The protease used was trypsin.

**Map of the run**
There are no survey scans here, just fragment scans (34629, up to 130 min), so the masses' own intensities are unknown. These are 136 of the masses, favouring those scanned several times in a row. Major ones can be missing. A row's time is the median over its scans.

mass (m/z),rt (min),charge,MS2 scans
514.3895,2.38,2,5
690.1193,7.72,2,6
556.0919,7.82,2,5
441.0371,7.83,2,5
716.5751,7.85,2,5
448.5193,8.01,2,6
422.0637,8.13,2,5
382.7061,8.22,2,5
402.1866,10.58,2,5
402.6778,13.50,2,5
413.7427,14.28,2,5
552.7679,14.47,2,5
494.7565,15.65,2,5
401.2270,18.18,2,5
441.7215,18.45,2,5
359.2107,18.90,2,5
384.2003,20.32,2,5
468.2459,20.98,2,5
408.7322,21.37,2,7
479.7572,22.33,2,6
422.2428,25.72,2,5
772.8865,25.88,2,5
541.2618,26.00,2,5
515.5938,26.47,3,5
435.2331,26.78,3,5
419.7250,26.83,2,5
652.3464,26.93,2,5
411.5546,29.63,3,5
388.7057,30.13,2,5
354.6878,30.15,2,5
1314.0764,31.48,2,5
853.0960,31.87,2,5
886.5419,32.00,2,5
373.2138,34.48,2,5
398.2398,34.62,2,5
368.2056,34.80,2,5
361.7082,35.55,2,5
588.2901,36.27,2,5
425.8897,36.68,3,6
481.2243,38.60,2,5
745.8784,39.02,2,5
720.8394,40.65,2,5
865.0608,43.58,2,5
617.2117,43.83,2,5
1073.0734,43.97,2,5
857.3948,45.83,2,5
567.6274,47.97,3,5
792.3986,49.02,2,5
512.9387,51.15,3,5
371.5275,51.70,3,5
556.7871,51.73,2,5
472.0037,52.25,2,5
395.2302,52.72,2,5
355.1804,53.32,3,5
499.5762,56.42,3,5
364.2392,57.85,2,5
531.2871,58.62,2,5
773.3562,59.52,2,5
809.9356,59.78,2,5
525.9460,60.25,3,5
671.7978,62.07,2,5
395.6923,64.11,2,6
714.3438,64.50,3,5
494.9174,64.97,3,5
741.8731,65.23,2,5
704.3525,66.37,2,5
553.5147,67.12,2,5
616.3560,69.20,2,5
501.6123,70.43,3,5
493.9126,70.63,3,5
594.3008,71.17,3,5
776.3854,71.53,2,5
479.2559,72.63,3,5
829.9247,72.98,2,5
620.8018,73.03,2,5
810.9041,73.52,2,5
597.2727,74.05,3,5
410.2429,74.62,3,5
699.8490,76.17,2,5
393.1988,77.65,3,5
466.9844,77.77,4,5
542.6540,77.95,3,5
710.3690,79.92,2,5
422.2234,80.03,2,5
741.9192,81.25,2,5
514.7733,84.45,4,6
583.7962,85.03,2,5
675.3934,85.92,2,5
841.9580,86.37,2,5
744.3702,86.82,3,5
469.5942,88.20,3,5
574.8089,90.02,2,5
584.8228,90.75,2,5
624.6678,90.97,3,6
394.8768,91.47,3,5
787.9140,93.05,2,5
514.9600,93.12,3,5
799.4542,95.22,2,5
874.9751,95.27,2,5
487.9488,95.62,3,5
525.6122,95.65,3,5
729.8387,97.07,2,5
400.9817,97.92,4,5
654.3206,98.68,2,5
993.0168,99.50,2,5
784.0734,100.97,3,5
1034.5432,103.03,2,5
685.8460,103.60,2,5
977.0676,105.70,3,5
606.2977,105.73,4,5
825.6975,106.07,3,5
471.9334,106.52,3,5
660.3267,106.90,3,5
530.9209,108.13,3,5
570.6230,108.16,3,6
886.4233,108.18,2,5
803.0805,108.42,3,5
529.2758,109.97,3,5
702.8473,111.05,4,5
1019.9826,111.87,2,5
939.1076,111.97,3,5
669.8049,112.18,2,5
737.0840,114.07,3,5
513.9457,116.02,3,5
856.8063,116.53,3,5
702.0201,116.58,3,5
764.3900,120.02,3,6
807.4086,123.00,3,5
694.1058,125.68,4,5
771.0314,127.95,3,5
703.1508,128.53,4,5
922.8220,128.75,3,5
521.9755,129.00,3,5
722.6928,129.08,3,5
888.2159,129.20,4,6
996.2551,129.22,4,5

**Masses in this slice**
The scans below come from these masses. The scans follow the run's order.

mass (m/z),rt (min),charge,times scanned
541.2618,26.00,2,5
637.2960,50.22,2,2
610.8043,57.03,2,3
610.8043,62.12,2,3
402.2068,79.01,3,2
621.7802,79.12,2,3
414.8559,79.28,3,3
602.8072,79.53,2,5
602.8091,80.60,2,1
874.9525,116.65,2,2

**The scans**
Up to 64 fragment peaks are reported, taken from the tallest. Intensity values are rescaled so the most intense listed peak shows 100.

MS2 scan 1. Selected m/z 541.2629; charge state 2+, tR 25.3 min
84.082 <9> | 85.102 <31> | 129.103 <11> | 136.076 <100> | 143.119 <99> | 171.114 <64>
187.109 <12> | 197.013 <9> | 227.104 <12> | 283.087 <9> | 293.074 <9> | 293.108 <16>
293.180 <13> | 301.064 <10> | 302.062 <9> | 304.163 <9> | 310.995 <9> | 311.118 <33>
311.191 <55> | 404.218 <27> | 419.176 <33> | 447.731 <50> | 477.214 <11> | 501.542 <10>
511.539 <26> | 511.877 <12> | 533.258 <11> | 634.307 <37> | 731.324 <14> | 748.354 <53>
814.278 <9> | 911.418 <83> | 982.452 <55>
Peaks accounted for:
imm(Y)	136.076
a2	143.119
y8	911.418
b2	171.114
y9	982.452
y7	748.354
y6	634.307
y4	404.218
y7-NH3	731.324
y5	533.258
y1-H2O	129.103
imm(K-NH3)	84.082
Peptide candidates:
  VAYNTEAGEK (high)

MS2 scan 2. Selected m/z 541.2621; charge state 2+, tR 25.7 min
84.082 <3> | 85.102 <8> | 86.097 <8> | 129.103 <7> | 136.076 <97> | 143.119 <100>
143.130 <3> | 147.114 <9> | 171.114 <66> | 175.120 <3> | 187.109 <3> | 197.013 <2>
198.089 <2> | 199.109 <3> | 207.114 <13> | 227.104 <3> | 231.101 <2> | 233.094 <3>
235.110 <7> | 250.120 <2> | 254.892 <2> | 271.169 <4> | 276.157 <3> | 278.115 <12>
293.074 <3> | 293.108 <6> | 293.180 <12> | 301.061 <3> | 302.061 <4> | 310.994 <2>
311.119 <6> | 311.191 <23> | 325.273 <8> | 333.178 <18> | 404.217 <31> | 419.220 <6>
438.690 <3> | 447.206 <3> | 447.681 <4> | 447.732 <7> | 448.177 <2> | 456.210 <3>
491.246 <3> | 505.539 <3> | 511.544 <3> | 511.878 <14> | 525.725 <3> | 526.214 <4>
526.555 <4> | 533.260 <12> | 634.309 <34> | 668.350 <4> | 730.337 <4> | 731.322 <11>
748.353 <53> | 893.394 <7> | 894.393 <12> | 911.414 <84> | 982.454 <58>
Same precursor as scan 1 and at about the same time. The peaks in common include scan 1's b2, y4, y5, y6, y7, y8 and y9.
Peaks accounted for:
a2	143.119
imm(Y)	136.076
y8	911.414
b2	171.114
y9	982.454
y7	748.353
y6	634.309
y4	404.217
y3	333.178
internal AY-CO	207.114
internal YN	278.115
y5	533.260
y8-NH3	894.393
y7-NH3	731.322
y1	147.114
y1-H2O	129.103
internal AY	235.110
y7-H2O	730.337
y8++	456.210
imm(K-NH3)	84.082
y2	276.157
y8-H2O++	447.206
internal YN-CO	250.120
internal TE	231.101
Peptide candidates:
  VAYNTEAGEK (high)

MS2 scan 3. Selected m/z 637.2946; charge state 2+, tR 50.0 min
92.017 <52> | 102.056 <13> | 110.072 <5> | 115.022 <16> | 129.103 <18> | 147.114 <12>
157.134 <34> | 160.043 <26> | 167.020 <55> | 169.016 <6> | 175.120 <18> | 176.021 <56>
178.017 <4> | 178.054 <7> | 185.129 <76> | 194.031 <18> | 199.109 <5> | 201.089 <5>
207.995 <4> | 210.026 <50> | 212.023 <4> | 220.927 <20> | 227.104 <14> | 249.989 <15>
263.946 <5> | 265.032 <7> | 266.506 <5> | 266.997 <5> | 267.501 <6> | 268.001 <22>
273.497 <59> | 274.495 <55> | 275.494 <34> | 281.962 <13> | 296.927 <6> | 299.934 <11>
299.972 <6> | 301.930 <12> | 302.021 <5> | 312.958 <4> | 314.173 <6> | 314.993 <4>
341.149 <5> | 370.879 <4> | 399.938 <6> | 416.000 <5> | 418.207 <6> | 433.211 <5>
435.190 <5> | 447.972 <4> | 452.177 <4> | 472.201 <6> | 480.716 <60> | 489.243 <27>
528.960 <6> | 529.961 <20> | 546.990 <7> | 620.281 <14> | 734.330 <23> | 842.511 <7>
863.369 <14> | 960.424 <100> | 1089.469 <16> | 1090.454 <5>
Peaks accounted for:
y8	960.424
b2	185.129
y8++	480.716
a2	157.134
y4	489.243
y6	734.330
y1	175.120
y9	1089.469
y7	863.369
y5	620.281
imm(E)	102.056
y8-NH3++	472.201
y3	418.207
b3	314.173
internal PEN	341.149
Peptide candidates:
  LAEPENMAQDR (high)

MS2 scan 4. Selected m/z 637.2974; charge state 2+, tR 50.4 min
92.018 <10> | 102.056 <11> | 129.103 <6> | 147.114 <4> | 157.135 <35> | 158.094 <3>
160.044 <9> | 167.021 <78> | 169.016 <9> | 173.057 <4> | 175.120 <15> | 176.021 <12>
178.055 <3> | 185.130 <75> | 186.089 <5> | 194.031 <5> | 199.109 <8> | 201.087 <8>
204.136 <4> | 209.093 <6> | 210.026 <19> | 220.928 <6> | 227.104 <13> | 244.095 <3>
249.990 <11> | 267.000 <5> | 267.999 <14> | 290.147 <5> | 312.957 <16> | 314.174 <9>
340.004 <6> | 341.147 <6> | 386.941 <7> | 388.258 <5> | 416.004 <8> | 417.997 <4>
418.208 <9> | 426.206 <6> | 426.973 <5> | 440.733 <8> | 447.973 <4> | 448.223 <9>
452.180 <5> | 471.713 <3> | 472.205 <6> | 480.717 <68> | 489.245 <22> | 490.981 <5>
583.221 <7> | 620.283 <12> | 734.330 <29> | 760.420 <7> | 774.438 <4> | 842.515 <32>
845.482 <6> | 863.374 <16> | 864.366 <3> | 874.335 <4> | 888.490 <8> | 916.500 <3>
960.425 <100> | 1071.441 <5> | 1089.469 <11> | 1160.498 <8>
Same precursor as scan 3 and at about the same time. Recurring here: that scan's y3, y4, y5, y6, y7, y8, y8++ and y9.
Peaks accounted for:
y8	960.425
b2	185.130
y8++	480.717
a2	157.135
y6	734.330
y4	489.245
y7	863.374
y1	175.120
internal EP	227.104
y5	620.283
y9	1089.469
imm(E)	102.056
y3	418.208
b3	314.174
internal AE	201.087
y10	1160.498
internal EP-CO	199.109
y8-NH3++	472.205
internal EP-H2O	209.093
internal PEN	341.147
y2	290.147
y8-H2O++	471.713
internal EN	244.095
y1-NH3	158.094
Peptide candidates:
  LAEPENMAQDR (high)

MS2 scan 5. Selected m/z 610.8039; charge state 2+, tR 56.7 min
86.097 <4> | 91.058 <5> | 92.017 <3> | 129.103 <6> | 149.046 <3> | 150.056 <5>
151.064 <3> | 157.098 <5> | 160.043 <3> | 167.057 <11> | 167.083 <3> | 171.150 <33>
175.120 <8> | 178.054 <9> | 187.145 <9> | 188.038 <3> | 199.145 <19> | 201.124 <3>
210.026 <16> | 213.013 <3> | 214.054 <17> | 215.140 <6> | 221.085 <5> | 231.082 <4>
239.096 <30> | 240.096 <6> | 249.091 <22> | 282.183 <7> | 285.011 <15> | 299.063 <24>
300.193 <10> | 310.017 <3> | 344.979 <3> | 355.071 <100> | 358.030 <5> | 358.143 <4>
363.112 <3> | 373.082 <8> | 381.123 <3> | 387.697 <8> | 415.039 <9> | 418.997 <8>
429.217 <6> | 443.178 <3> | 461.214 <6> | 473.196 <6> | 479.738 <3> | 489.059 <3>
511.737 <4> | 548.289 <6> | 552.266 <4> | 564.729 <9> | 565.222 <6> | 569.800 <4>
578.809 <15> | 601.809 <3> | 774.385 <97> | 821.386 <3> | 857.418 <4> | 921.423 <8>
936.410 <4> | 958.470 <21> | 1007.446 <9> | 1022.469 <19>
Peaks accounted for:
y6	774.385
a2	171.150
y8-CH4SO	958.470
b2	199.145
y8	1022.469
prec-CH4SO++	578.809
b3	300.193
y6++	387.697
y7	921.423
y1	175.120
b3-H2O	282.183
b4-H2O	429.217
y7++	461.214
y4	548.289
imm(L/I)	86.097
internal PEM	358.143
y9-H2O++	552.266
y8++	511.737
y7-CH4SO	857.418
y8-CH4SO++	479.738
Peptide candidates:
  VVTM(+15.99)PEMIER (high)

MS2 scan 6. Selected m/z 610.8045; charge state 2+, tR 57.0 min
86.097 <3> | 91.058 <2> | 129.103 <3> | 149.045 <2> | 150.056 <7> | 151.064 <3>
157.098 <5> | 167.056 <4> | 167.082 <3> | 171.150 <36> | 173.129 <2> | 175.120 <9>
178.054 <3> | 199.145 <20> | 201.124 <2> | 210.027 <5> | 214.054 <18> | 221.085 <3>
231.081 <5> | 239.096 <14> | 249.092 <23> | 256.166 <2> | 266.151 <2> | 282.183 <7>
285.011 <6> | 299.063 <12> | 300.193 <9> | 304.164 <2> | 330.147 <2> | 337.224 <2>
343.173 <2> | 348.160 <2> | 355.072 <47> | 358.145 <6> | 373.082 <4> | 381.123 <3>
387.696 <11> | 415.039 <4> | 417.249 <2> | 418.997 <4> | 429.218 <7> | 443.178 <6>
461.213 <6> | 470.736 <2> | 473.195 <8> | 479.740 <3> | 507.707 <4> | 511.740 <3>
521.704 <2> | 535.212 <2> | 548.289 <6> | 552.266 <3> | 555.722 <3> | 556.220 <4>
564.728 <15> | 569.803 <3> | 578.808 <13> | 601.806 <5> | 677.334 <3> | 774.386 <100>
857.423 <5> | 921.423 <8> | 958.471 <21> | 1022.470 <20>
The same precursor as scan 5 and at about the same time. Recurring here: that scan's y1, y4, y6, y6++, y7, y7++, y8 and y8++.
Peaks accounted for:
y6	774.386
a2	171.150
internal TM(+15.99)	249.092
y8-CH4SO	958.471
b2	199.145
y8	1022.470
prec-CH4SO++	578.808
y6++	387.696
b3	300.193
y1	175.120
y7	921.423
b3-H2O	282.183
b4-H2O	429.218
y4	548.289
internal PEM	358.145
y7++	461.213
internal TM(+15.99)-H2O	231.081
y7-CH4SO	857.423
prec-H2O++	601.806
y8++	511.740
y8-CH4SO++	479.740
y9-H2O++	552.266
imm(L/I)	86.097
y5	677.334
y3	417.249
internal VT	201.124
internal VT-CO	173.129
internal VTM(+15.99)	348.160
y2	304.164
internal VTM(+15.99)-H2O	330.147
Peptide candidates:
  VVTM(+15.99)PEMIER (high)

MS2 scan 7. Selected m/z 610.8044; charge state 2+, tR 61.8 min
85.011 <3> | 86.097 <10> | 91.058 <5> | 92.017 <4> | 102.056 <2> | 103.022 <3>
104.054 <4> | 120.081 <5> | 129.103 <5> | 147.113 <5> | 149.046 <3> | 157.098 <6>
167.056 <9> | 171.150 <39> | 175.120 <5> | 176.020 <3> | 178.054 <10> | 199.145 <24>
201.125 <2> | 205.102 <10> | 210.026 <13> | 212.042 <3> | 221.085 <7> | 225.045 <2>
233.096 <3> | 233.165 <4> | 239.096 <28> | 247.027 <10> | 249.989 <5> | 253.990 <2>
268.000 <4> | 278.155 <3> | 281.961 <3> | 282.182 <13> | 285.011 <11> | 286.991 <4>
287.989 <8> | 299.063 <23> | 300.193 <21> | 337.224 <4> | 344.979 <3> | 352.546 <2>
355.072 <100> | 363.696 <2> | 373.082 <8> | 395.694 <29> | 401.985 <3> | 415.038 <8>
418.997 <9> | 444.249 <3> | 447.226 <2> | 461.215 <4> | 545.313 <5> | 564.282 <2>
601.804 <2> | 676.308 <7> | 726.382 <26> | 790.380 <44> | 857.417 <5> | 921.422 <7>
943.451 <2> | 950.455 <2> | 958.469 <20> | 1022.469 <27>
The same precursor as scan 6, but 5 min later. A modification may sit on another residue here, which would move the fragments between the two sites. Shared peaks include that scan's b2, b3, y1, y7, y7++ and y8.
Peaks accounted for:
y6	790.380
a2	171.150
y6++	395.694
y8	1022.469
y6-CH4SO	726.382
b2	199.145
b3	300.193
y8-CH4SO	958.469
b3-H2O	282.182
imm(L/I)	86.097
y7	921.422
y1	175.120
y7-CH4SO	857.417
y7++	461.215
imm(M)	104.054
y6-CH4SO++	363.696
y4	564.282
prec-H2O++	601.804
imm(E)	102.056
Peptide candidates:
  VVTMPEM(+15.99)IER (high)

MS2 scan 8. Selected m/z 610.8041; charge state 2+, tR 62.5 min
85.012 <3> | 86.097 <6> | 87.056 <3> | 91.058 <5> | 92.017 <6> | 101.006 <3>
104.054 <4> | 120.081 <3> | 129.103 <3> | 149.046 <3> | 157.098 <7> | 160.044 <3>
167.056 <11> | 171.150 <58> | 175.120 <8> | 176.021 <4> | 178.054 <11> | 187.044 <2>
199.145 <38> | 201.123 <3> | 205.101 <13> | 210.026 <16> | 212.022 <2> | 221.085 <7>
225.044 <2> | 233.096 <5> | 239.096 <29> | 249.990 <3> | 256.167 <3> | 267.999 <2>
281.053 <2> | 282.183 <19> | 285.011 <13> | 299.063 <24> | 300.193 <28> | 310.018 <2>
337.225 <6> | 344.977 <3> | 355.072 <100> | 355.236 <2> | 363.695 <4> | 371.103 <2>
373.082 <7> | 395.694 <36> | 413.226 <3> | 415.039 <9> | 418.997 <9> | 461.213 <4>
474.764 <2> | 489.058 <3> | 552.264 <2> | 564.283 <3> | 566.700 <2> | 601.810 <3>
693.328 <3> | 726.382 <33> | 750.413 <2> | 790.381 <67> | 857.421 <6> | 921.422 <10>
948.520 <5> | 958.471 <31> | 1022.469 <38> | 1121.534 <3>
Same precursor as scan 5, but 6 min later. A modification may sit on another residue here, which would move the fragments between the two sites. The peaks in common include that scan's b2, b3, y1, y7, y7++ and y8.
Peaks accounted for:
y6	790.381
a2	171.150
y8	1022.469
b2	199.145
y6++	395.694
y6-CH4SO	726.382
y8-CH4SO	958.471
b3	300.193
b3-H2O	282.183
internal TM-CO	205.101
y7	921.422
y1	175.120
y7-CH4SO	857.421
imm(L/I)	86.097
internal TM	233.096
y6-CH4SO++	363.695
imm(M)	104.054
y7++	461.213
internal VT	201.123
y5	693.328
y4	564.283
b4-H2O	413.226
y9	1121.534
y9-H2O++	552.264
Peptide candidates:
  VVTMPEM(+15.99)IER (high)

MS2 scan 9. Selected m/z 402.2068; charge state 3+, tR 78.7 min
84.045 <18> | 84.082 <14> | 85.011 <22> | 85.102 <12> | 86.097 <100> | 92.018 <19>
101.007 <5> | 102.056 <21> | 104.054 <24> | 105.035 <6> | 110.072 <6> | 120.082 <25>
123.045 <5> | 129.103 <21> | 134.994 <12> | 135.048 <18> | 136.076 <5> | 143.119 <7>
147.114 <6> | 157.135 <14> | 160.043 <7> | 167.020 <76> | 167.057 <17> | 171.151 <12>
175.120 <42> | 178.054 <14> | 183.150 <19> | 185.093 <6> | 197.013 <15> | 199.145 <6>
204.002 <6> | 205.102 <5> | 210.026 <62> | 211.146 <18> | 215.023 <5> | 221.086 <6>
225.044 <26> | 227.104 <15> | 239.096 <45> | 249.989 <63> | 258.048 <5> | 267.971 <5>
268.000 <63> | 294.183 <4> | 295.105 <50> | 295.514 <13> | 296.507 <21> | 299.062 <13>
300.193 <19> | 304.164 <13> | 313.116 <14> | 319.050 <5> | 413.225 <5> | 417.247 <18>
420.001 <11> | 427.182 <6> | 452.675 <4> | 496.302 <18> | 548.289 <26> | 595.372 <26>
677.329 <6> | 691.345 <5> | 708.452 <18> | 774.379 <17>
Against scan 5, this peptide measures about 15.99 Da lighter. The peaks in common include scan 5's b2, b3, y1, y4 and y6.
Peaks accounted for:
imm(L/I)	86.097
y1	175.120
y4	548.289
imm(M)	104.054
imm(E)	102.056
b3	300.193
y3	417.247
imm(E-H2O)	84.045
y6	774.379
y2	304.164
a2	171.151
b2	199.145
y5	677.329
b4-H2O	413.225
Peptide candidates:
  VVTMPEMIER (high)

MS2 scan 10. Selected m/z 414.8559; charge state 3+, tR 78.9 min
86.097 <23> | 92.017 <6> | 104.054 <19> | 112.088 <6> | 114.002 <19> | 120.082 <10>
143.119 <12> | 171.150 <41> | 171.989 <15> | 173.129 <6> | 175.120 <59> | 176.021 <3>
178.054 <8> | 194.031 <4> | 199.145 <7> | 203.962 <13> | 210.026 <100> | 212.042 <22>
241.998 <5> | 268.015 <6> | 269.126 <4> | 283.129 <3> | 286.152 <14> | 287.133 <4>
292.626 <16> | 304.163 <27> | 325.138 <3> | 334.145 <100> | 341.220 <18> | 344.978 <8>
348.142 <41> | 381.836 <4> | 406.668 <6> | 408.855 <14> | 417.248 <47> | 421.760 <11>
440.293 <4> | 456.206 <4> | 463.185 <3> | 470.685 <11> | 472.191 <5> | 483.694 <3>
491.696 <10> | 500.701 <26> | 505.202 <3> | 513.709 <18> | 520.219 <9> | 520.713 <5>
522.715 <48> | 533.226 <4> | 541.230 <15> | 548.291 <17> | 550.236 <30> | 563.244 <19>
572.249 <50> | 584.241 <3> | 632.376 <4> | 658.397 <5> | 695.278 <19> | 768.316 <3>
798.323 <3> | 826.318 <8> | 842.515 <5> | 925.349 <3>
Against scan 9, this peptide measures about 37.95 Da heavier. Shared peaks include that scan's b2, y1, y2, y3 and y4.
Peaks accounted for:
y1	175.120
y9++	572.249
y8++	522.715
y3	417.248
a2	171.150
y2	304.163
imm(L/I)	86.097
y9-H2O++	563.244
b6	695.278
imm(M)	104.054
y8-H2O++	513.709
y4	548.291
prec-H2O+++	408.855
y2-H2O	286.152
b7	826.318
b2	199.145
y6++	406.668
imm(R-NH3)	112.088
y7++	472.191
y2-NH3	287.133
y9+++	381.836
a7	798.323
y7-H2O++	463.185
Peptide candidates:
  VVTMPEMIER and a calcium ion in place of two protons (+37.947 Da), position not fixed by the fragments (fairly high)

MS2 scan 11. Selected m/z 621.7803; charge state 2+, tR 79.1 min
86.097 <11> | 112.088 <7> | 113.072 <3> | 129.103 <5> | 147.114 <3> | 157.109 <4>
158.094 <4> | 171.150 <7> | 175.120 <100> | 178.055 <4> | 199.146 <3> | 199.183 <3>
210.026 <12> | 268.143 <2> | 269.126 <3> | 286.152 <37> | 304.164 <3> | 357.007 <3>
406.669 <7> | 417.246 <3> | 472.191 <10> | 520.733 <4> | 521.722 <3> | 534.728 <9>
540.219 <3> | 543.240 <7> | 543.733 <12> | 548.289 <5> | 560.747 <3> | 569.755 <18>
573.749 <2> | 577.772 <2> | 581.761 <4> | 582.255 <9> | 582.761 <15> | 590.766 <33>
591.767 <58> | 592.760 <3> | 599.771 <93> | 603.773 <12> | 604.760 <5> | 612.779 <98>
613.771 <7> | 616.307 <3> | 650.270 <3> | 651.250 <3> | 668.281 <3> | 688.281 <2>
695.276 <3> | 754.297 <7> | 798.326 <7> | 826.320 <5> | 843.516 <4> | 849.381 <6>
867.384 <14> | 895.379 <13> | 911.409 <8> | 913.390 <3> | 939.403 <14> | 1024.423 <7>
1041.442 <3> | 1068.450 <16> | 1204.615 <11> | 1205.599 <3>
The same neutral mass as scan 10, at another charge and at about the same time. Recurring here: that scan's b6, b7, y1, y2, y3, y4, y6++ and y7++.
Peaks accounted for:
y1	175.120
prec-H2O++	612.779
y2-H2O	286.152
b9	1068.450
b8	939.403
imm(L/I)	86.097
y7++	472.191
a8	911.409
a7	798.326
imm(R-NH3)	112.088
a2	171.150
y6++	406.669
y4	548.289
b7	826.320
y1-H2O	157.109
y1-NH3	158.094
b6	695.276
y2	304.164
b2	199.146
y3	417.246
Peptide candidates:
  VVTMPEMIER plus a calcium ion in place of two protons (+37.947 Da), site not determined (fairly high)

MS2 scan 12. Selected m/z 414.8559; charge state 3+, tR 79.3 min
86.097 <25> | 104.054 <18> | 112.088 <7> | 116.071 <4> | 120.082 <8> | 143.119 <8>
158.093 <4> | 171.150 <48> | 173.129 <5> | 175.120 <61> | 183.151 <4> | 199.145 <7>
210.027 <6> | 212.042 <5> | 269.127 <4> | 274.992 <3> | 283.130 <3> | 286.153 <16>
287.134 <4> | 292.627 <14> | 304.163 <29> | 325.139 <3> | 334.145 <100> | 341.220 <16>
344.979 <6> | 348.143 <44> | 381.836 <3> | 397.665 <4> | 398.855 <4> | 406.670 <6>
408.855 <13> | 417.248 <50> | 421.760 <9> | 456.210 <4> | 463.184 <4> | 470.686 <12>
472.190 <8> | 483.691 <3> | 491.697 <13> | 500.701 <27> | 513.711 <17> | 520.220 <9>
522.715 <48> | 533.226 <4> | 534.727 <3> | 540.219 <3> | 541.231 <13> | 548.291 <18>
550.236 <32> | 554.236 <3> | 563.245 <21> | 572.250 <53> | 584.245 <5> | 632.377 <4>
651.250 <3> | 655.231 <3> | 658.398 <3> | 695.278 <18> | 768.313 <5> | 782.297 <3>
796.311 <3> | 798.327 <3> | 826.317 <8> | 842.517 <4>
The same precursor as scan 10 and at about the same time. The peaks in common include that scan's y2, y3, y4, y6++, y7++, y8++, y9++ and y9+++.
Peaks accounted for:
y1	175.120
y9++	572.250
y3	417.248
y8++	522.715
a2	171.150
y2	304.163
imm(L/I)	86.097
y9-H2O++	563.245
b6	695.278
y4	548.291
imm(M)	104.054
y8-H2O++	513.711
y2-H2O	286.153
prec-H2O+++	408.855
b7	826.317
y7++	472.190
b2	199.145
imm(R-NH3)	112.088
y6++	406.670
y2-NH3	287.134
y1-NH3	158.093
y6-H2O++	397.665
y7-H2O++	463.184
a7	798.327
y9+++	381.836
Peptide candidates:
  VVTMPEMIER with a calcium ion in place of two protons (+37.947 Da); the site is not settled (fairly high)

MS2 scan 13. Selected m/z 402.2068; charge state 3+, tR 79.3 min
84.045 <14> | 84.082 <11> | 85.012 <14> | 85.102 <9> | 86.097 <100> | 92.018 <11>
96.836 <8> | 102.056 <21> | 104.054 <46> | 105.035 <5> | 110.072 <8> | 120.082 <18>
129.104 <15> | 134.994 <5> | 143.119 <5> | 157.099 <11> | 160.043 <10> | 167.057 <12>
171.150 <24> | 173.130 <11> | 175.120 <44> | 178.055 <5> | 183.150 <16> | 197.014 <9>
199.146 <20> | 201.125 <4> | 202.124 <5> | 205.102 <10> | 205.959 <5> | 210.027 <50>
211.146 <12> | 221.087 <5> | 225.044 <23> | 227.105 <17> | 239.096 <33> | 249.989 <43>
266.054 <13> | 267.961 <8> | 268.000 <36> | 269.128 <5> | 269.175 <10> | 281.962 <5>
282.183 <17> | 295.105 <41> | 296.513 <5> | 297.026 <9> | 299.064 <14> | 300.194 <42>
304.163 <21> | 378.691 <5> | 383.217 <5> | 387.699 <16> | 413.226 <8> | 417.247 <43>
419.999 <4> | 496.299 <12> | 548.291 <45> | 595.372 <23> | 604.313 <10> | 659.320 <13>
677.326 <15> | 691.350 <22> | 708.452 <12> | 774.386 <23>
The same precursor as scan 9. Recurring here: scan 9's b2, b3, y1, y2, y3, y4 and y6.
Peaks accounted for:
imm(L/I)	86.097
imm(M)	104.054
y4	548.291
y1	175.120
y3	417.247
b3	300.194
a2	171.150
y6	774.386
y2	304.163
imm(E)	102.056
b2	199.146
internal PE	227.105
b3-H2O	282.183
y6++	387.699
imm(E-H2O)	84.045
y5-H2O	659.320
internal VT-CO	173.130
b4-H2O	413.226
y6-H2O++	378.691
internal VT	201.125
Peptide candidates:
  VVTMPEMIER (high)

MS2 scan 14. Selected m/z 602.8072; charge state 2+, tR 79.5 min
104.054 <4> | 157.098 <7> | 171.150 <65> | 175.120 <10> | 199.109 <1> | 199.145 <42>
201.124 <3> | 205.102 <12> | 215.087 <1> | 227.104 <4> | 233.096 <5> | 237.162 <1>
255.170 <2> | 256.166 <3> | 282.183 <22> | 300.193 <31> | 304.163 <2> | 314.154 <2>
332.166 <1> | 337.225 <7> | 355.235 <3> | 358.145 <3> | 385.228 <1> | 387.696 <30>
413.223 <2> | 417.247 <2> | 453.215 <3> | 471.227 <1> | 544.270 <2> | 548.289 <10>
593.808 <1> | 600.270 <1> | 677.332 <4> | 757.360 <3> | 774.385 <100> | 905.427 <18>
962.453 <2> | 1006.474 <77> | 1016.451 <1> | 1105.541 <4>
Same neutral mass as scan 9, at another charge. Shared peaks include scan 9's b2, b3, y1, y2, y3, y4, y5 and y6.
Peaks accounted for:
y6	774.385
y8	1006.474
a2	171.150
b2	199.145
b3	300.193
y6++	387.696
b3-H2O	282.183
y7	905.427
internal TM-CO	205.102
y4	548.289
y1	175.120
internal TM	233.096
y5	677.332
imm(M)	104.054
y9	1105.541
internal PE	227.104
internal VT	201.124
y6-NH3	757.360
internal MPE	358.145
y7++	453.215
b4-H2O	413.223
internal VTM-H2O	314.154
y3	417.247
y9-H2O++	544.270
y2	304.163
internal PE-CO	199.109
internal PEMIE	600.270
internal TM-H2O	215.087
prec-H2O++	593.808
internal PEMI	471.227
internal VTM	332.166
Peptide candidates:
  VVTMPEMIER (high)

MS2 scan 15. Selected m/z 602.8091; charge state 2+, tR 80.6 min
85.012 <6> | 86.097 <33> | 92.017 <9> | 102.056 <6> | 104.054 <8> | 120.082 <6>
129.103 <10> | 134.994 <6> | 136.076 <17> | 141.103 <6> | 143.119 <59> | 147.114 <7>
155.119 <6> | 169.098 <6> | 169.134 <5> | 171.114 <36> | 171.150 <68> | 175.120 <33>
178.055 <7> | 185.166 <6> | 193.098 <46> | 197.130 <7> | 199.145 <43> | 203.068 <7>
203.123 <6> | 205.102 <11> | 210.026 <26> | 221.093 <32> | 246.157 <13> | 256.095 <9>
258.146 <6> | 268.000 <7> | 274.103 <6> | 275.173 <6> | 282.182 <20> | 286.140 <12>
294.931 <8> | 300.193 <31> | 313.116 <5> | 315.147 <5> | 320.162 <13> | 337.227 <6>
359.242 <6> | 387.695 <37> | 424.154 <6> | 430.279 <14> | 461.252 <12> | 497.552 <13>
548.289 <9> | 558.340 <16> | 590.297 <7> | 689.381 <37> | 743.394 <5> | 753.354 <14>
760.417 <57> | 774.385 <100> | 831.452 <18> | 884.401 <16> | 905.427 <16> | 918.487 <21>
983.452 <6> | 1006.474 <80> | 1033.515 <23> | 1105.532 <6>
The same precursor as scan 14. Recurring here: that scan's b2, b3, y1, y4, y6, y6++, y7 and y8.
Peaks accounted for:
y6	774.385
y8	1006.474
a2	171.150
b2	199.145
y6++	387.695
y1	175.120
imm(L/I)	86.097
b3	300.193
b3-H2O	282.182
y7	905.427
y4	548.289
imm(M)	104.054
imm(E)	102.056
Peptide candidates:
  VVTMPEMIER (high)

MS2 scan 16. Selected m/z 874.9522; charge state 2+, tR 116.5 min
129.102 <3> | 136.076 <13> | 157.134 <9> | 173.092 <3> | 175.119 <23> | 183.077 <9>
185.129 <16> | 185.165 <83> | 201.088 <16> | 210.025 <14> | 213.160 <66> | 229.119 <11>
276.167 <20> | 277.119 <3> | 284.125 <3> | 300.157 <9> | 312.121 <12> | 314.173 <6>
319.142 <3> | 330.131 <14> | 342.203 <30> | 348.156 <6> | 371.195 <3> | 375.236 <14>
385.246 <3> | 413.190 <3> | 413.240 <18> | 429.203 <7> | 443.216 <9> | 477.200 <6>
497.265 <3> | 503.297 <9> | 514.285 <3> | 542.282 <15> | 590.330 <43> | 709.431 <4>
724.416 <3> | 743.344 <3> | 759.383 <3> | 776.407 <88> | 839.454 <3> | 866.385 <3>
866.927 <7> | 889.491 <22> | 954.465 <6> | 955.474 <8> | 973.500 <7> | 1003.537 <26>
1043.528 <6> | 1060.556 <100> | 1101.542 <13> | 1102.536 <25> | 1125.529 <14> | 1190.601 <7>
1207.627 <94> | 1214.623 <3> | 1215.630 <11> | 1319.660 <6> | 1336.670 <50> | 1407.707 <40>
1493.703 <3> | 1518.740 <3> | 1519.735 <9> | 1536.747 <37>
Peaks accounted for:
y9	1060.556
y10	1207.627
y6	776.407
a2	185.165
b2	213.160
y11	1336.670
y5	590.330
y12	1407.707
y13	1536.747
b3	342.203
y8	1003.537
y1	175.119
y7	889.491
y2	276.167
b4	413.240
internal EA	201.088
b5	542.282
y3	375.236
internal EAE	330.131
internal EAE-H2O	312.121
internal VE	229.119
internal VEA	300.157
y4	503.297
internal EA-H2O	183.077
y10-NH3	1190.601
b9	973.500
internal EAEF	477.200
internal AEF	348.156
y9-NH3	1043.528
internal EA-CO	173.092
y13-H2O	1518.740
y6-NH3	759.383
internal FGN	319.142
a4	385.246
a5	514.285
internal EF	277.119
Peptide candidates:
  LVEAEFGNIWSQVTR (high)

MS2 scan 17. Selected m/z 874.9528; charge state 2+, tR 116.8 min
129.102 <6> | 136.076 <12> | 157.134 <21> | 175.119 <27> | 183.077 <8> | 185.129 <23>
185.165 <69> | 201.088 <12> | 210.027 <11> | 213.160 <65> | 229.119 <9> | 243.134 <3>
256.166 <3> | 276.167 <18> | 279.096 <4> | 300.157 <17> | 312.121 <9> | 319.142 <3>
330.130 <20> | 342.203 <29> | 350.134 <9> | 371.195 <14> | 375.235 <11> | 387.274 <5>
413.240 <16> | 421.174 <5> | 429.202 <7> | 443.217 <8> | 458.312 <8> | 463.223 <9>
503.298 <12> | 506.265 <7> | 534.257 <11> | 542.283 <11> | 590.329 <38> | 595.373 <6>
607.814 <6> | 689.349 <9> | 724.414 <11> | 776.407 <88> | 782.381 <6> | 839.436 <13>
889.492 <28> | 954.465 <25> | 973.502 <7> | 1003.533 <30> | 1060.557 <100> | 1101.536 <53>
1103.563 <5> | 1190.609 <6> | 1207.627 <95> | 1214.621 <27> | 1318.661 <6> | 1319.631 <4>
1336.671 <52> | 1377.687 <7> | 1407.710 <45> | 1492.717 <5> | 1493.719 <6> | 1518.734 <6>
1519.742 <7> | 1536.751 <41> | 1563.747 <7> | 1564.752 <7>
The same precursor as scan 16 and at about the same time. Shared peaks include that scan's y6, y7, y8, y9, y10, y11, y12 and y13.
Peaks accounted for:
y9	1060.557
y10	1207.627
y6	776.407
a2	185.165
b2	213.160
y11	1336.671
y12	1407.710
y13	1536.751
y5	590.329
y8	1003.533
b3	342.203
y7	889.492
y1	175.119
internal EAE	330.130
y2	276.167
internal VEA	300.157
b4	413.240
internal EA	201.088
y4	503.298
y3	375.235
b5	542.283
b6	689.349
internal VE	229.119
internal EAE-H2O	312.121
internal EA-H2O	183.077
b9	973.502
y13-H2O 13C	1519.742
internal VEAE	429.202
y13-H2O	1518.734
y11-H2O	1318.661
y10-NH3	1190.609
y11-NH3	1319.631
internal FGN	319.142
Peptide candidates:
  LVEAEFGNIWSQVTR (high)

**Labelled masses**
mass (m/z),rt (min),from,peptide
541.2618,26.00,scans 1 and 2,VAYNTEAGEK
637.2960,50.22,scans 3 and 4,LAEPENMAQDR
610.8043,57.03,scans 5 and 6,VVTM(+15.99)PEMIER
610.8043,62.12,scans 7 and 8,VVTMPEM(+15.99)IER
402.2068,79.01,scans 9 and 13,VVTMPEMIER
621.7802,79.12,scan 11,"VVTMPEMIER and a calcium ion in place of two protons (+37.947 Da), position not fixed by the fragments"
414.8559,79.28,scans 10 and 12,VVTMPEMIER with a calcium ion in place of two protons (+37.947 Da) (unlocalised)
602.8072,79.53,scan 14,VVTMPEMIER
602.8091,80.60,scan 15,VVTMPEMIER
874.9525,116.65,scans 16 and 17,LVEAEFGNIWSQVTR